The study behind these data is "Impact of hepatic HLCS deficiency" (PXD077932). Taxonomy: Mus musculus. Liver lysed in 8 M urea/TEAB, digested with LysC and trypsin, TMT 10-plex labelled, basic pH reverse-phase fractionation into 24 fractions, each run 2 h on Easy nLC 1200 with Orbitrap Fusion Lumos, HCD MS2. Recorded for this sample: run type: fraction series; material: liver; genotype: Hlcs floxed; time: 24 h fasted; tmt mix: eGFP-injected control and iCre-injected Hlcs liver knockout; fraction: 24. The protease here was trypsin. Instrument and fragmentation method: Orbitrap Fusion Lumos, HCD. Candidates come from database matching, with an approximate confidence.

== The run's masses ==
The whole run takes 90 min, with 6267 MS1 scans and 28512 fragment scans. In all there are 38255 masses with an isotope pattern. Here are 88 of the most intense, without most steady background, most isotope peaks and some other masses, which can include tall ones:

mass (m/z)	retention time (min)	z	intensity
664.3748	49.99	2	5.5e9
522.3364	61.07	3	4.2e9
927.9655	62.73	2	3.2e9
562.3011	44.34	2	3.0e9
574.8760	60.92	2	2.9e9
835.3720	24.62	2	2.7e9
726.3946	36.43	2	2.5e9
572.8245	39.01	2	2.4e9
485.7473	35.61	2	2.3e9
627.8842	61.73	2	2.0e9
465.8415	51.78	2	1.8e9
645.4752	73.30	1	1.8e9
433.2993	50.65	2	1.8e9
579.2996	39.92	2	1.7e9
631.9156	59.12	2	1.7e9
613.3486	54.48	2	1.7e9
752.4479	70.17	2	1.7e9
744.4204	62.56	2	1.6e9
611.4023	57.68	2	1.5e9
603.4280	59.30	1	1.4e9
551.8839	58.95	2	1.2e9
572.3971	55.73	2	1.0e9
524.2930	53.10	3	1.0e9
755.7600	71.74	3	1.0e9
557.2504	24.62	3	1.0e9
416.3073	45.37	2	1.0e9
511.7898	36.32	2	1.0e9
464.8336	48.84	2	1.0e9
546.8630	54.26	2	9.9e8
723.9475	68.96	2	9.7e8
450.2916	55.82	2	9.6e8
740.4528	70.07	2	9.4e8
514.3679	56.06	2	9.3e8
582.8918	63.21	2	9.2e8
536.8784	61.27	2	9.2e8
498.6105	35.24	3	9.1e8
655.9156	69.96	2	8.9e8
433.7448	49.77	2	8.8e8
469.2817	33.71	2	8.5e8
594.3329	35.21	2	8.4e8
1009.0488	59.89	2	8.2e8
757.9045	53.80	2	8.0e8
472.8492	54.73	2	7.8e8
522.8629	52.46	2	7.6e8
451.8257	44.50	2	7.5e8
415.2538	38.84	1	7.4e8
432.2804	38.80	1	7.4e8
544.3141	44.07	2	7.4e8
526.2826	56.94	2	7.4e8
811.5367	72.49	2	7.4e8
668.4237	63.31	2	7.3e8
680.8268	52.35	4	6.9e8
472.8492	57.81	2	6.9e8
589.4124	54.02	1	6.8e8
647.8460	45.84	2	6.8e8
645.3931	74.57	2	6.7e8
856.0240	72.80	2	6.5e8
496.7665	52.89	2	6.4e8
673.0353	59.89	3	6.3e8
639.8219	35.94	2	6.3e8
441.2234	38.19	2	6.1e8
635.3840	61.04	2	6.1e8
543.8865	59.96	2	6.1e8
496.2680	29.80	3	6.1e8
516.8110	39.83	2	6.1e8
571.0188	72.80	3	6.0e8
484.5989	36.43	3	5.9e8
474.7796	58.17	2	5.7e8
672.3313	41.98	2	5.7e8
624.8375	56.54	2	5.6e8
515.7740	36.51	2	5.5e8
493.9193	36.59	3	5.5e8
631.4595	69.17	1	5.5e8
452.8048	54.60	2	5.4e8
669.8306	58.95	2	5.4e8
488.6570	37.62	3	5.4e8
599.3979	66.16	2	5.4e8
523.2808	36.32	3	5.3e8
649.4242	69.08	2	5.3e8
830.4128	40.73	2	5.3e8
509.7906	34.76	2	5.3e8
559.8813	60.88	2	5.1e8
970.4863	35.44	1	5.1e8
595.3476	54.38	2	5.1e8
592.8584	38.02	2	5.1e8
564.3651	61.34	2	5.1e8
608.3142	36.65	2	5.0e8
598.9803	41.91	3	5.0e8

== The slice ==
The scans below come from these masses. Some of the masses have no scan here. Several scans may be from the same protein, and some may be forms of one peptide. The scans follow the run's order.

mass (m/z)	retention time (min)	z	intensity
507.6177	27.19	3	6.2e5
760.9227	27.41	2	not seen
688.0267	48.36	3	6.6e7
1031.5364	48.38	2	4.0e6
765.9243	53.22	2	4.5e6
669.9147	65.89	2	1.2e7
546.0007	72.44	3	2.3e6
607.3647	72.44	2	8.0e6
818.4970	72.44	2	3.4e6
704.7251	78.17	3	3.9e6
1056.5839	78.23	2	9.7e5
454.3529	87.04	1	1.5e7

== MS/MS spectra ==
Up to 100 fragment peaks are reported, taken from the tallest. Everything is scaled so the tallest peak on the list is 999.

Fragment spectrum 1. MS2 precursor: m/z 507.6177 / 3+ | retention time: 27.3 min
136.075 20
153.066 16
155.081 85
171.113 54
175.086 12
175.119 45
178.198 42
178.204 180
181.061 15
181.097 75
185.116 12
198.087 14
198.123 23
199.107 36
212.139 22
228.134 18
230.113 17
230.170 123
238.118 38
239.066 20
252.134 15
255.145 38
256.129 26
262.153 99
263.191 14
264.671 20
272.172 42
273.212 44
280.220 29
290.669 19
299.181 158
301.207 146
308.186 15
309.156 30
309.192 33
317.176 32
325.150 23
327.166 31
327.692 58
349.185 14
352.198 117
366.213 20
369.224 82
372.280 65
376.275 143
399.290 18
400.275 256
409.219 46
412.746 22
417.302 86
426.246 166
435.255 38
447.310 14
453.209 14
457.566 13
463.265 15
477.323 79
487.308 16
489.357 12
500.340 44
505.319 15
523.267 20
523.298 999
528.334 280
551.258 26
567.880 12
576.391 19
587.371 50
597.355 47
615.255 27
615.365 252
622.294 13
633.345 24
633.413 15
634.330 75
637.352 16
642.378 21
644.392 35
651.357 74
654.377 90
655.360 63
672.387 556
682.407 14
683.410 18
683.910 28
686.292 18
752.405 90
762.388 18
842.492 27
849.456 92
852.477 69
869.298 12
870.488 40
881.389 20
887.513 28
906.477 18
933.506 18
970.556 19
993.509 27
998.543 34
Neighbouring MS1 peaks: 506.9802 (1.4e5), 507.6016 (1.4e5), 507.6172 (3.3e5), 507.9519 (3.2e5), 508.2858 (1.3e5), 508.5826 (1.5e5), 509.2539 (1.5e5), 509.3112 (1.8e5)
Proposed peptides:
#1 [TMT6plex]-AVQSGPTQPGPPR - 99%
Annotated peaks:
155.081: int GP
171.113: int PT-CO
175.119: y1
181.097: int PT-H2O
185.116: y3^2+
199.107: int PT
228.134: int VQ
230.113: int TQ
230.170: whole tag
238.118: int GPT-H2O
252.134: int PGP
255.145: y2-NH3
256.129: int GPT
262.153: y5^2+
272.172: y2
273.212: a1
301.207: b1
309.156: int PTQ-H2O
327.166: int PTQ
349.185: int PGPP
352.198: y3-NH3
369.224: y3
372.280: a2
400.275: b2
409.219: y4-NH3
426.246: y4
500.340: a3
523.298: y5
528.334: b3
587.371: a4
597.355: b4-H2O
615.365: b4
634.330: y6-NH3
644.392: a5
651.357: y6
654.377: b5-H2O
655.360: b5-NH3
672.387: b5
752.405: y7
842.492: a7
849.456: y8
852.477: b7-H2O
870.488: b7
906.477: y9
970.556: a8
993.509: y10
998.543: b8

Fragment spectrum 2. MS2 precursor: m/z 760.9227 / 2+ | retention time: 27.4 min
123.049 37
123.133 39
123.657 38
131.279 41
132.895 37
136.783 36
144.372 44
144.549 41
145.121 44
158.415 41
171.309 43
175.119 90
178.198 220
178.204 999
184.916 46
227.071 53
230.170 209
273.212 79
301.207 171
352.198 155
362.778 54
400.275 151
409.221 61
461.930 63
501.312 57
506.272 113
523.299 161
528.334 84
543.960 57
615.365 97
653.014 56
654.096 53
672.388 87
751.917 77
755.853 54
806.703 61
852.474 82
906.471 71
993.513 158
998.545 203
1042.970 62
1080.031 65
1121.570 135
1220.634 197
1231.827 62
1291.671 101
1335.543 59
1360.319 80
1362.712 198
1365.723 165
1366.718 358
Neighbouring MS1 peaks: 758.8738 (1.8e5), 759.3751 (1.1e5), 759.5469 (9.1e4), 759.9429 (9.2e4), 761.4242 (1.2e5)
The same neutral mass as scan 1, in a different charge state and at about the same time. Recurring here: that scan's b3, b4, b5, b8, y1, y5, y9 and y10.
Proposed peptides:
#1 [TMT6plex]-AVQSGPTQPGPPR - 99%
Annotated peaks:
175.119: y1
230.170: whole tag
273.212: a1
301.207: b1
352.198: y3-NH3
400.275: b2
409.221: y4-NH3
506.272: y5-NH3
523.299: y5
528.334: b3
615.365: b4
672.388: b5
751.917: prec-H2O^2+
852.474: b7-H2O
906.471: y9
993.513: y10
998.545: b8
1121.570: y11
1220.634: y12

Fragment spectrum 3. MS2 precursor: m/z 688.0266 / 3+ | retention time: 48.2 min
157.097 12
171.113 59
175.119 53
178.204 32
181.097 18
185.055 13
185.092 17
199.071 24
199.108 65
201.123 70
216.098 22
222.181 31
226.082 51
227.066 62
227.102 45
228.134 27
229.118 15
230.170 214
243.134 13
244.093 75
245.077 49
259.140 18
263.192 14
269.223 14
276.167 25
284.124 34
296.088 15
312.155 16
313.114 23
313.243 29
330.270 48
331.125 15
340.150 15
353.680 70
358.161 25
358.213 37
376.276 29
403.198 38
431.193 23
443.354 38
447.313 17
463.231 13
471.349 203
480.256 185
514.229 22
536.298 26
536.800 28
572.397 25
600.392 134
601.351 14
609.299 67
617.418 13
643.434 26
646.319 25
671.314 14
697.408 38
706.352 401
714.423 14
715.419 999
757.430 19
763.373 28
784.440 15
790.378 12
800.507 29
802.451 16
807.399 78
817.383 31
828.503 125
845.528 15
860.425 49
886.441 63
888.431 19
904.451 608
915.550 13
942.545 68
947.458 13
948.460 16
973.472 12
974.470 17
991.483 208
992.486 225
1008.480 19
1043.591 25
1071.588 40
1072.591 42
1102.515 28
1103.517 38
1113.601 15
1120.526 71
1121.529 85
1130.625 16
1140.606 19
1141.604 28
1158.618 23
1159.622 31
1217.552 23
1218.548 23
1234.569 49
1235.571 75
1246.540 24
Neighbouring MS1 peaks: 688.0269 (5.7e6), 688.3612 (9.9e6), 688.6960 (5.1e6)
Proposed peptides:
#1 K[TMT6plex]LEDINESPTPEGFTR - 98%
Annotated peaks:
157.097: int SP-CO
171.113: int PT-CO
175.119: y1
181.097: int PT-H2O
185.092: int SP
199.108: int PT
201.123: int DI-CO
216.098: int NE-CO
226.082: int NE-H2O
227.066: int ED-H2O
227.102: int PE
228.134: int IN
229.118: int DI
230.170: whole tag
243.134: int LE
244.093: int NE
245.077: int ED
259.140: y2-NH3
276.167: y2
284.124: int PEG
313.114: int NES-H2O
330.270: a1
331.125: int NES
340.150: int LED-H2O
353.680: y6^2+
358.161: int LED
358.213: b4^2+
431.193: int PEGF
443.354: a2
463.231: y4-NH3
471.349: b2
480.256: y4
536.298: b7^2+
536.800: b7^2+ 13C
572.397: a3
600.392: b3
609.299: y5
697.408: b4-H2O
706.352: y6
715.419: b4
790.378: y7-NH3
800.507: a5
807.399: y7
828.503: b5
886.441: y8-H2O
904.451: y8
942.545: b6
973.472: y9-H2O
991.483: y9
992.486: y9 13C
1043.591: a7
1071.588: b7
1072.591: b7 13C
1102.515: y10-H2O
1103.517: y10-H2O 13C
1120.526: y10
1121.529: y10 13C
1130.625: a8
1140.606: b8-H2O
1158.618: b8
1159.622: b8 13C
1217.552: y11-NH3
1218.548: y11-NH3 13C
1234.569: y11
1235.571: y11 13C

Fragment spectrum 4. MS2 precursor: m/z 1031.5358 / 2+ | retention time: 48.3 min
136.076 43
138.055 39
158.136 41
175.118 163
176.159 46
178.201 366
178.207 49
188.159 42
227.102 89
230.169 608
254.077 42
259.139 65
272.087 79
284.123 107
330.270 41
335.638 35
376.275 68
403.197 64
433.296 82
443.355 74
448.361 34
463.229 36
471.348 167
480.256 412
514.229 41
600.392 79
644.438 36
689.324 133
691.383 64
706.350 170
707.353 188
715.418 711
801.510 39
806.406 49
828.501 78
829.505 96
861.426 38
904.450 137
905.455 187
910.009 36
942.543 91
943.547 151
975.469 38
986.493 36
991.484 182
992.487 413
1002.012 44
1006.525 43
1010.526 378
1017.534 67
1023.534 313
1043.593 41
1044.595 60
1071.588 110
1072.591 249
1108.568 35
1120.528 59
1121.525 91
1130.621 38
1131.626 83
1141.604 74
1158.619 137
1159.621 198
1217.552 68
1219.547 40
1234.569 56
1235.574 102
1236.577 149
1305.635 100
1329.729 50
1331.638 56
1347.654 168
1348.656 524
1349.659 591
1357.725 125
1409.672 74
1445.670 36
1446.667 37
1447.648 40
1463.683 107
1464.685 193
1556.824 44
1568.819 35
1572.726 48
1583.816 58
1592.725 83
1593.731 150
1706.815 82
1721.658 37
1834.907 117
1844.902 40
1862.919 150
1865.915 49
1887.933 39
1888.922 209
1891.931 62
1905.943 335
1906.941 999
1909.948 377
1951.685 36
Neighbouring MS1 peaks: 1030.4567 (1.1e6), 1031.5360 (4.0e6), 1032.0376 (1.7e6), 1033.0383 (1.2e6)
Same neutral mass as scan 3, at another charge and at about the same time. A modification may sit on another residue here, which would move the fragments between the two sites. Shared peaks include scan 3's b8, y1, y4, y6, y8, y9, y10 and y11.
Proposed peptides:
#1 [TMT6plex]-KLEDINESPTPEGFTR - 75%
#2 K[TMT6plex]LEDINESPTPEGFTR - 25%
The peaks do not settle the modification site.
Annotated peaks for the leading candidate:
175.118: y1
230.169: whole tag
259.139: y2-NH3
284.123: int PEG
330.270: a1
443.355: a2
463.229: y4-NH3
471.348: b2
480.256: y4
600.392: b3
689.324: y6-NH3
706.350: y6
715.418: b4
828.501: b5
904.450: y8
942.543: b6
991.484: y9
1043.593: a7
1071.588: b7
1120.528: y10
1130.621: a8
1158.619: b8
1217.552: y11-NH3
1234.569: y11
1347.654: y12

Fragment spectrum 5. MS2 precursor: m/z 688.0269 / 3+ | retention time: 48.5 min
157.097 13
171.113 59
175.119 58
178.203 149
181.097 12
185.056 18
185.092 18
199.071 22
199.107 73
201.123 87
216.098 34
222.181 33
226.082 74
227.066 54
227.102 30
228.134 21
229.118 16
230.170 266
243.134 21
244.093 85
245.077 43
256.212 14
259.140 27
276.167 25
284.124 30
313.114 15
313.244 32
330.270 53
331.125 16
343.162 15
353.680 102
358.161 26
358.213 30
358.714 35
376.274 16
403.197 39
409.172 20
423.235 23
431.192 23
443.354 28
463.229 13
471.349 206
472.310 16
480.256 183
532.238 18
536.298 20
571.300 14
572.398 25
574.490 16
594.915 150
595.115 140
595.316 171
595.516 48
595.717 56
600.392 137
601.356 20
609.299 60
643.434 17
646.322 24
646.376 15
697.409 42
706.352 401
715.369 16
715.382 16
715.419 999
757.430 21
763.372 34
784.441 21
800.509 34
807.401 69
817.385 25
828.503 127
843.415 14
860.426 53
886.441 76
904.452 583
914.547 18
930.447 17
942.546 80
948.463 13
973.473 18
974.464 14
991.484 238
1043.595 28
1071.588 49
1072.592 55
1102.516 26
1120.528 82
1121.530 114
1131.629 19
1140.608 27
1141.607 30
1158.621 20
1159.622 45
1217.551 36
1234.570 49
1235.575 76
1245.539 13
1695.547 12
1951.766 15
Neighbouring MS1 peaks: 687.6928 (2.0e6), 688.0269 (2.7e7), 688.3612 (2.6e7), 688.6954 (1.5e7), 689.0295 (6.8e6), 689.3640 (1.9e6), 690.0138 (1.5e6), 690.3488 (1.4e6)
The same precursor as scan 3 and at about the same time. Recurring here: that scan's y5, y6, y6^2+, y7, y8, y9, y10 and y11.
Proposed peptides:
#1 K[TMT6plex]LEDINESPTPEGFTR - 98%
Annotated peaks:
157.097: int SP-CO
171.113: int PT-CO
175.119: y1
181.097: int PT-H2O
185.092: int SP
199.107: int PT
201.123: int DI-CO
216.098: int NE-CO
226.082: int NE-H2O
227.066: int ED-H2O
227.102: int PE
228.134: int IN
229.118: int DI
230.170: whole tag
243.134: int LE
244.093: int NE
245.077: int ED
259.140: y2-NH3
276.167: y2
284.124: int PEG
313.114: int NES-H2O
330.270: a1
331.125: int NES
343.162: int DIN
353.680: y6^2+
358.161: int LED
358.213: b4^2+
423.235: y3
431.192: int PEGF
443.354: a2
463.229: y4-NH3
471.349: b2
480.256: y4
532.238: int PEGFT
536.298: b7^2+
571.300: b8-NH3^2+
572.398: a3
600.392: b3
609.299: y5
697.409: b4-H2O
706.352: y6
715.419: b4
800.509: a5
807.401: y7
828.503: b5
886.441: y8-H2O
904.452: y8
914.547: a6
942.546: b6
973.473: y9-H2O
974.464: y9-NH3
991.484: y9
1043.595: a7
1071.588: b7
1072.592: b7 13C
1102.516: y10-H2O
1120.528: y10
1121.530: y10 13C
1140.608: b8-H2O
1141.607: b8-H2O 13C
1158.621: b8
1217.551: y11-NH3
1234.570: y11

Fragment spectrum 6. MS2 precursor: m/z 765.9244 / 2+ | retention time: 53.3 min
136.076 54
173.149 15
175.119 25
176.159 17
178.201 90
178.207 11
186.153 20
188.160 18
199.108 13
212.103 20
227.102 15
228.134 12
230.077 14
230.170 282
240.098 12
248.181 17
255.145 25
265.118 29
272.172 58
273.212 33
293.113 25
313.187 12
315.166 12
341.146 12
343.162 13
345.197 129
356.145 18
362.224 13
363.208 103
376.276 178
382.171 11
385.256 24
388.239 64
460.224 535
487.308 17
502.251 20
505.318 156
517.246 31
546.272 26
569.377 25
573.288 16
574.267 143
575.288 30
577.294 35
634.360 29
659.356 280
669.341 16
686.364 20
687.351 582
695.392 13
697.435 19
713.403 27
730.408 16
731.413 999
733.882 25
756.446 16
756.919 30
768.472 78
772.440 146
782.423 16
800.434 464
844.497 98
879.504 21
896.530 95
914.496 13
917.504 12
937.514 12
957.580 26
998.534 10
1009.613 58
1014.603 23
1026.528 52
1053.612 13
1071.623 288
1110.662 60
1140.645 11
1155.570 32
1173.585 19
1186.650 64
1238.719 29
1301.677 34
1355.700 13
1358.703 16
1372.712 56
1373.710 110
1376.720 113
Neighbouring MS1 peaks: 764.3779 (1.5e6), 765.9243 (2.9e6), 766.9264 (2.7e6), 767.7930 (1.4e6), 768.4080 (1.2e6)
Proposed peptides:
#1 [TMT6plex]-DN[Deamidated]GGLIPEEK[TMT6plex] - 99%
Annotated peaks:
199.108: int PE-CO
227.102: int PE
228.134: int GGL
230.077: int N[Deamidated]GG
230.170: whole tag
343.162: int N[Deamidated]GGL
345.197: b1
356.145: int PEE
376.276: y1
460.224: b2
487.308: y2-H2O
505.318: y2
517.246: b3
546.272: a4
574.267: b4
634.360: y3
659.356: a5
669.341: b5-H2O
687.351: b5
713.403: y4-H2O
731.413: y4
756.919: prec-H2O^2+
772.440: a6
782.423: b6-H2O
800.434: b6
844.497: y5
957.580: y6
998.534: a8
1014.603: y7
1026.528: b8
1053.612: y8-H2O
1071.623: y8
1155.570: b9
1186.650: y9

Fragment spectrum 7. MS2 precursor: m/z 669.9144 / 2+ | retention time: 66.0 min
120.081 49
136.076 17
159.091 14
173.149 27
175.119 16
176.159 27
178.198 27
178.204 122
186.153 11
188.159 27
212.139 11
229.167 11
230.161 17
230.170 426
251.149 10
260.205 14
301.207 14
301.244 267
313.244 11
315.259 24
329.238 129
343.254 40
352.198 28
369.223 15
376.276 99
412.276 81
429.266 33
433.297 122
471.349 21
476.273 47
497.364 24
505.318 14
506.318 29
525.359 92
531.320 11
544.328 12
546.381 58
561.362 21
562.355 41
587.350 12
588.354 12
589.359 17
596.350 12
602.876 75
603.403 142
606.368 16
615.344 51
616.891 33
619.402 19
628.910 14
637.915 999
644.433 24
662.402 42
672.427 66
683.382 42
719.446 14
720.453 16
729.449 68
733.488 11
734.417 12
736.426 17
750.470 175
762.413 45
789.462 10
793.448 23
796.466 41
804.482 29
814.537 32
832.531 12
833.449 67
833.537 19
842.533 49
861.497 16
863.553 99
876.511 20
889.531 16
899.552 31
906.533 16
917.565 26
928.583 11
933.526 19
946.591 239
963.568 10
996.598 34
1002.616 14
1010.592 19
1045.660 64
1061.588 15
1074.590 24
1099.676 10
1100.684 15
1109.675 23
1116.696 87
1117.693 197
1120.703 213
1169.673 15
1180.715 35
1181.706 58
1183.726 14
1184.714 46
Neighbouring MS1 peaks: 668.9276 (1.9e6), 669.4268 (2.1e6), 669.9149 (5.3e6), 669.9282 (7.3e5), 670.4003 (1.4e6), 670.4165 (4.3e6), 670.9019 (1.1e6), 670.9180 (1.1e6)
Proposed peptides:
#1 [TMT6plex]-VM[Oxidation]LFGLGK[TMT6plex] - 99%
Annotated peaks:
120.081: imm F
230.170: whole tag
301.244: a1
329.238: b1
376.276: y1
412.276: b2-CH4SO
433.297: y2
476.273: b2
525.359: b3-CH4SO
546.381: y3
561.362: a3
589.359: b3
603.403: y4
637.915: prec-CH4SO^2+
672.427: b4-CH4SO
729.449: b5-CH4SO
736.426: b4
750.470: y5
793.448: b5
842.533: b6-CH4SO
863.553: y6
899.552: b7-CH4SO
906.533: b6
946.591: y7-CH4SO
1010.592: y7

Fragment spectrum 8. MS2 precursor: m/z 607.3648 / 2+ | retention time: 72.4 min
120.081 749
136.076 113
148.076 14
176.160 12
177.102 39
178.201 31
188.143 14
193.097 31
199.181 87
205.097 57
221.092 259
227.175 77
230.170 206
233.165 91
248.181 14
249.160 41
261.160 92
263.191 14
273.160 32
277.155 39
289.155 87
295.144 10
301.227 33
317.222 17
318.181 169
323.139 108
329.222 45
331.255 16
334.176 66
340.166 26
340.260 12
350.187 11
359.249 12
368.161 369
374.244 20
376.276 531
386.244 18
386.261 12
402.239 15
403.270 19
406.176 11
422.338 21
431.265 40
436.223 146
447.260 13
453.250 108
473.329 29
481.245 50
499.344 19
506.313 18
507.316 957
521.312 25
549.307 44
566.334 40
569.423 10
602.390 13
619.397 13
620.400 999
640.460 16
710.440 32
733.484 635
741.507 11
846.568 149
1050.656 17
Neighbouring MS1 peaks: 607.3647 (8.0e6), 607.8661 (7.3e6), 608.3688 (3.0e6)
Proposed peptides:
#1 YGFLLLMK[TMT6plex] - 99%
Annotated peaks:
120.081: imm F
136.076: imm Y
177.102: int GF-CO
193.097: a2
199.181: int LL-CO
205.097: int GF
221.092: b2
227.175: int LL
230.170: whole tag
233.165: int FL-CO
261.160: int FL
318.181: int GFL
340.166: a3
340.260: int LLL
359.249: y1-NH3
368.161: b3
374.244: int FLL
376.276: y1
431.265: int GFLL
453.250: a4
481.245: b4
507.316: y2
602.390: y3-H2O
620.400: y3
733.484: y4
846.568: y5
1050.656: y7

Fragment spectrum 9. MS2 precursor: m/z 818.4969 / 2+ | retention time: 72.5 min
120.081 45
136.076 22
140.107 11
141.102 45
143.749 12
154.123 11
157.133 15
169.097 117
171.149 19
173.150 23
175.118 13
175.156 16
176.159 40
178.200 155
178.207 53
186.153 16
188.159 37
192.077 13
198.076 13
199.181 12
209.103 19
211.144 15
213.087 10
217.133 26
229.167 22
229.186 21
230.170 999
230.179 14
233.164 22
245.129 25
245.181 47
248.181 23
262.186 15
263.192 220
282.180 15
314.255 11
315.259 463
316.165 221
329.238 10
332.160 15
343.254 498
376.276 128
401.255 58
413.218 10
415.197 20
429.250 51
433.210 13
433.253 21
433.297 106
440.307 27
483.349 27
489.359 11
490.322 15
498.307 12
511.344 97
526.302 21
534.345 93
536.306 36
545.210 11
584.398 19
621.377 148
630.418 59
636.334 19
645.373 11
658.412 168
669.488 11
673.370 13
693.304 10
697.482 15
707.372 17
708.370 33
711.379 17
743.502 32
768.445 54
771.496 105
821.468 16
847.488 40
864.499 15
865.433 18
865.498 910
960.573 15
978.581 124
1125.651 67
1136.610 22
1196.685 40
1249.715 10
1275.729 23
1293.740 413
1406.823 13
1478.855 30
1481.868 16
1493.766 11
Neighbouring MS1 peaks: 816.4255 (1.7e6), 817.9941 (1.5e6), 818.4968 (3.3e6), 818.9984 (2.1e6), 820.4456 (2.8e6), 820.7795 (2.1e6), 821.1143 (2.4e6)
Proposed peptides:
#1 [TMT6plex]-IPAFLPFSTGK[TMT6plex] - 99%
Annotated peaks:
120.081: imm F
141.102: int PA-CO
169.097: int PA
211.144: int LP
217.133: int PF-CO
230.170: whole tag
245.129: int PF
315.259: a1
316.165: int PAF
332.160: int PFS
343.254: b1
376.276: y1
429.250: int PAFL
433.210: int PFST
433.253: y6^2+
433.297: y2
440.307: b2
483.349: a3
511.344: b3
526.302: int PAFLP
534.345: y3
621.377: y4
630.418: a4
658.412: b4
673.370: int PAFLPF
743.502: a5
768.445: y5
771.496: b5
847.488: y6-H2O
865.498: y6
960.573: y7-H2O
978.581: y7
1125.651: y8
1196.685: y9
1275.729: y10-H2O
1293.740: y10

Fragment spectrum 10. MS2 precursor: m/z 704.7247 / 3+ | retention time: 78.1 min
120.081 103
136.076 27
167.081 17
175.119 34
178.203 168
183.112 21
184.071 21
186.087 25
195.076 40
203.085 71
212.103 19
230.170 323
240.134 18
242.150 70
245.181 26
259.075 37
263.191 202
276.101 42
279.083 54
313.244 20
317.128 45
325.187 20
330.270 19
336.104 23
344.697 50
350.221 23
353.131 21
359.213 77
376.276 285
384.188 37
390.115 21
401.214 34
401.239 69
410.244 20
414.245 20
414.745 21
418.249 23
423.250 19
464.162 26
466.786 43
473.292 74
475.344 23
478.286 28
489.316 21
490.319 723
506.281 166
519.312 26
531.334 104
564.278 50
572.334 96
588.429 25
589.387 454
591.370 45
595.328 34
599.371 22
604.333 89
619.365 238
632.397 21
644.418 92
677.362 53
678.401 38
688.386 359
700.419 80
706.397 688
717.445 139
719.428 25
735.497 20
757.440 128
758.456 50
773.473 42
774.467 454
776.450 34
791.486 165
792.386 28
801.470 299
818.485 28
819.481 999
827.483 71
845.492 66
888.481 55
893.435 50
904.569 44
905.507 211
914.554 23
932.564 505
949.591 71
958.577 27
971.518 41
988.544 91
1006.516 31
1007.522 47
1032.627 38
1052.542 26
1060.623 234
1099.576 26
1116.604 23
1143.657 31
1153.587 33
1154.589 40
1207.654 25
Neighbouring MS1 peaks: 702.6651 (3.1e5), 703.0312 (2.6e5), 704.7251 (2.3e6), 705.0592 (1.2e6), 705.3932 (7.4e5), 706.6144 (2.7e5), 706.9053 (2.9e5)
Proposed peptides:
#1 [TMT6plex]-EFLSLLQM[Oxidation]MGQVNK[TMT6plex] - 99%
Annotated peaks:
120.081: imm F
186.087: int GQ
230.170: whole tag
242.150: int LQ
276.101: int QM[Oxidation]
279.083: int M[Oxidation]M
317.128: int MGQ
336.104: int M[Oxidation]MG
359.213: b1
376.276: y1
464.162: int QM[Oxidation]MG
473.292: y2-NH3
478.286: a2
490.319: y2
506.281: b2
589.387: y3
591.370: a3
619.365: b3
678.401: a4
688.386: b4-H2O
700.419: y4-NH3
706.397: b4
717.445: y4
757.440: y5-NH3
774.467: y5
791.486: a5
801.470: b5-H2O
819.481: b5
888.481: y6-NH3
904.569: a6
905.507: y6
914.554: b6-H2O
932.564: b6
988.544: y7-CH4SO
1032.627: a7
1052.542: y7
1060.623: b7
1116.604: y8-CH4SO
1143.657: b8-CH4SO
1207.654: b8

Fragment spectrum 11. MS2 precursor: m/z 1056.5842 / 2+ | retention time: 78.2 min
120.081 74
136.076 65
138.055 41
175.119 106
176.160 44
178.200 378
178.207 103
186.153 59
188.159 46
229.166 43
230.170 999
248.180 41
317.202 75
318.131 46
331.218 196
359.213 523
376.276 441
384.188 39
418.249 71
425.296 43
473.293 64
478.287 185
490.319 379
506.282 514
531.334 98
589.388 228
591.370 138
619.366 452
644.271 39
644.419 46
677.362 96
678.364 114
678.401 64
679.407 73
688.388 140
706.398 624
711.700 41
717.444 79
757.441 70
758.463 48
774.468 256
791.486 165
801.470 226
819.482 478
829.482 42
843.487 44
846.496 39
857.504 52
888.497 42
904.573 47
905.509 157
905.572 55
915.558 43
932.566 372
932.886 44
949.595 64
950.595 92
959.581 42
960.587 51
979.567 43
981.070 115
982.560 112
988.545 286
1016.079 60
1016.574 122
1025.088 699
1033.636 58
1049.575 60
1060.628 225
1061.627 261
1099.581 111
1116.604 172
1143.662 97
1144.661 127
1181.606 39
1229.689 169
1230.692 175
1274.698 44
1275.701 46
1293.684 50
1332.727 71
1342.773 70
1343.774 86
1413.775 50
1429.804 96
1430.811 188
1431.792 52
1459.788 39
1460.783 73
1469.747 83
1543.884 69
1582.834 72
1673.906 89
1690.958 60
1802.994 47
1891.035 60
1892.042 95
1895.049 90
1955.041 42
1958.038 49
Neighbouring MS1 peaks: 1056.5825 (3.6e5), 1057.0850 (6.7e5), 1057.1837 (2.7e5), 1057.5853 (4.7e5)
The same neutral mass as scan 10, in a different charge state and at about the same time. Shared peaks include that scan's b6, b7, y1, y2, y3, y4, y5 and y6.
Proposed peptides:
#1 [TMT6plex]-EFLSLLQM[Oxidation]MGQVNK[TMT6plex] - 98%
Annotated peaks:
120.081: imm F
230.170: whole tag
331.218: a1
359.213: b1
376.276: y1
473.293: y2-NH3
478.287: a2
490.319: y2
506.282: b2
589.388: y3
591.370: a3
619.366: b3
678.401: a4
688.388: b4-H2O
706.398: b4
717.444: y4
757.441: y5-NH3
774.468: y5
791.486: a5
801.470: b5-H2O
819.482: b5
904.573: a6
905.509: y6
932.566: b6
988.545: y7-CH4SO
1060.628: b7
1061.627: b7 13C
1116.604: y8-CH4SO
1143.662: b8-CH4SO
1144.661: b8-CH4SO 13C
1229.689: y9-CH4SO
1230.692: y9-CH4SO 13C
1274.698: b9-CH4SO
1275.701: b9-CH4SO 13C
1293.684: y9
1342.773: y10-CH4SO
1343.774: y10-CH4SO 13C
1429.804: y11-CH4SO
1459.788: b11-CH4SO

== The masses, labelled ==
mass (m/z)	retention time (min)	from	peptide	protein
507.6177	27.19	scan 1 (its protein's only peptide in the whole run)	[TMT6plex]-AVQSGPTQPGPPR	Phf23 (rests on one peptide)
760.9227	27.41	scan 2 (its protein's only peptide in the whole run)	[TMT6plex]-AVQSGPTQPGPPR	Phf23 (rests on one peptide)
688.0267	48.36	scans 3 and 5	K[TMT6plex]LEDINESPTPEGFTR	Cyp2a12
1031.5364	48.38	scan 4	[TMT6plex]-KLEDINESPTPEGFTR (site uncertain)	Cyp2a12
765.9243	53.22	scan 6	[TMT6plex]-DN[Deamidated]GGLIPEEK[TMT6plex]	Cyp1a2
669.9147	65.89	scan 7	[TMT6plex]-VM[Oxidation]LFGLGK[TMT6plex]	Cyp1a2
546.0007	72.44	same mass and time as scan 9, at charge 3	[TMT6plex]-IPAFLPFSTGK[TMT6plex]	Cyp2a12
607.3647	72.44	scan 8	YGFLLLMK[TMT6plex]	Cyp2a12 (or a close relative)
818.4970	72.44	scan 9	[TMT6plex]-IPAFLPFSTGK[TMT6plex]	Cyp2a12
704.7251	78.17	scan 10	[TMT6plex]-EFLSLLQM[Oxidation]MGQVNK[TMT6plex]	Cyp2a12
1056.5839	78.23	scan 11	[TMT6plex]-EFLSLLQM[Oxidation]MGQVNK[TMT6plex]	Cyp2a12
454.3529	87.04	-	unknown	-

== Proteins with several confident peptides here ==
- Scans 3, 4, 5, 8, 9, 10 and 11: 4 peptides of Cytochrome P450 2A12 (Cyp2a12, P56593). These scans cover residues 196-209, 310-317, 424-434 and 465-480 of its 492 residues. 1 of the peptides could also come from a close relative.
- Scans 6 and 7: 2 peptides of Cytochrome P450 1A2 (Cyp1a2, P00186). These scans cover residues 295-304 and 446-453 of its 513 residues.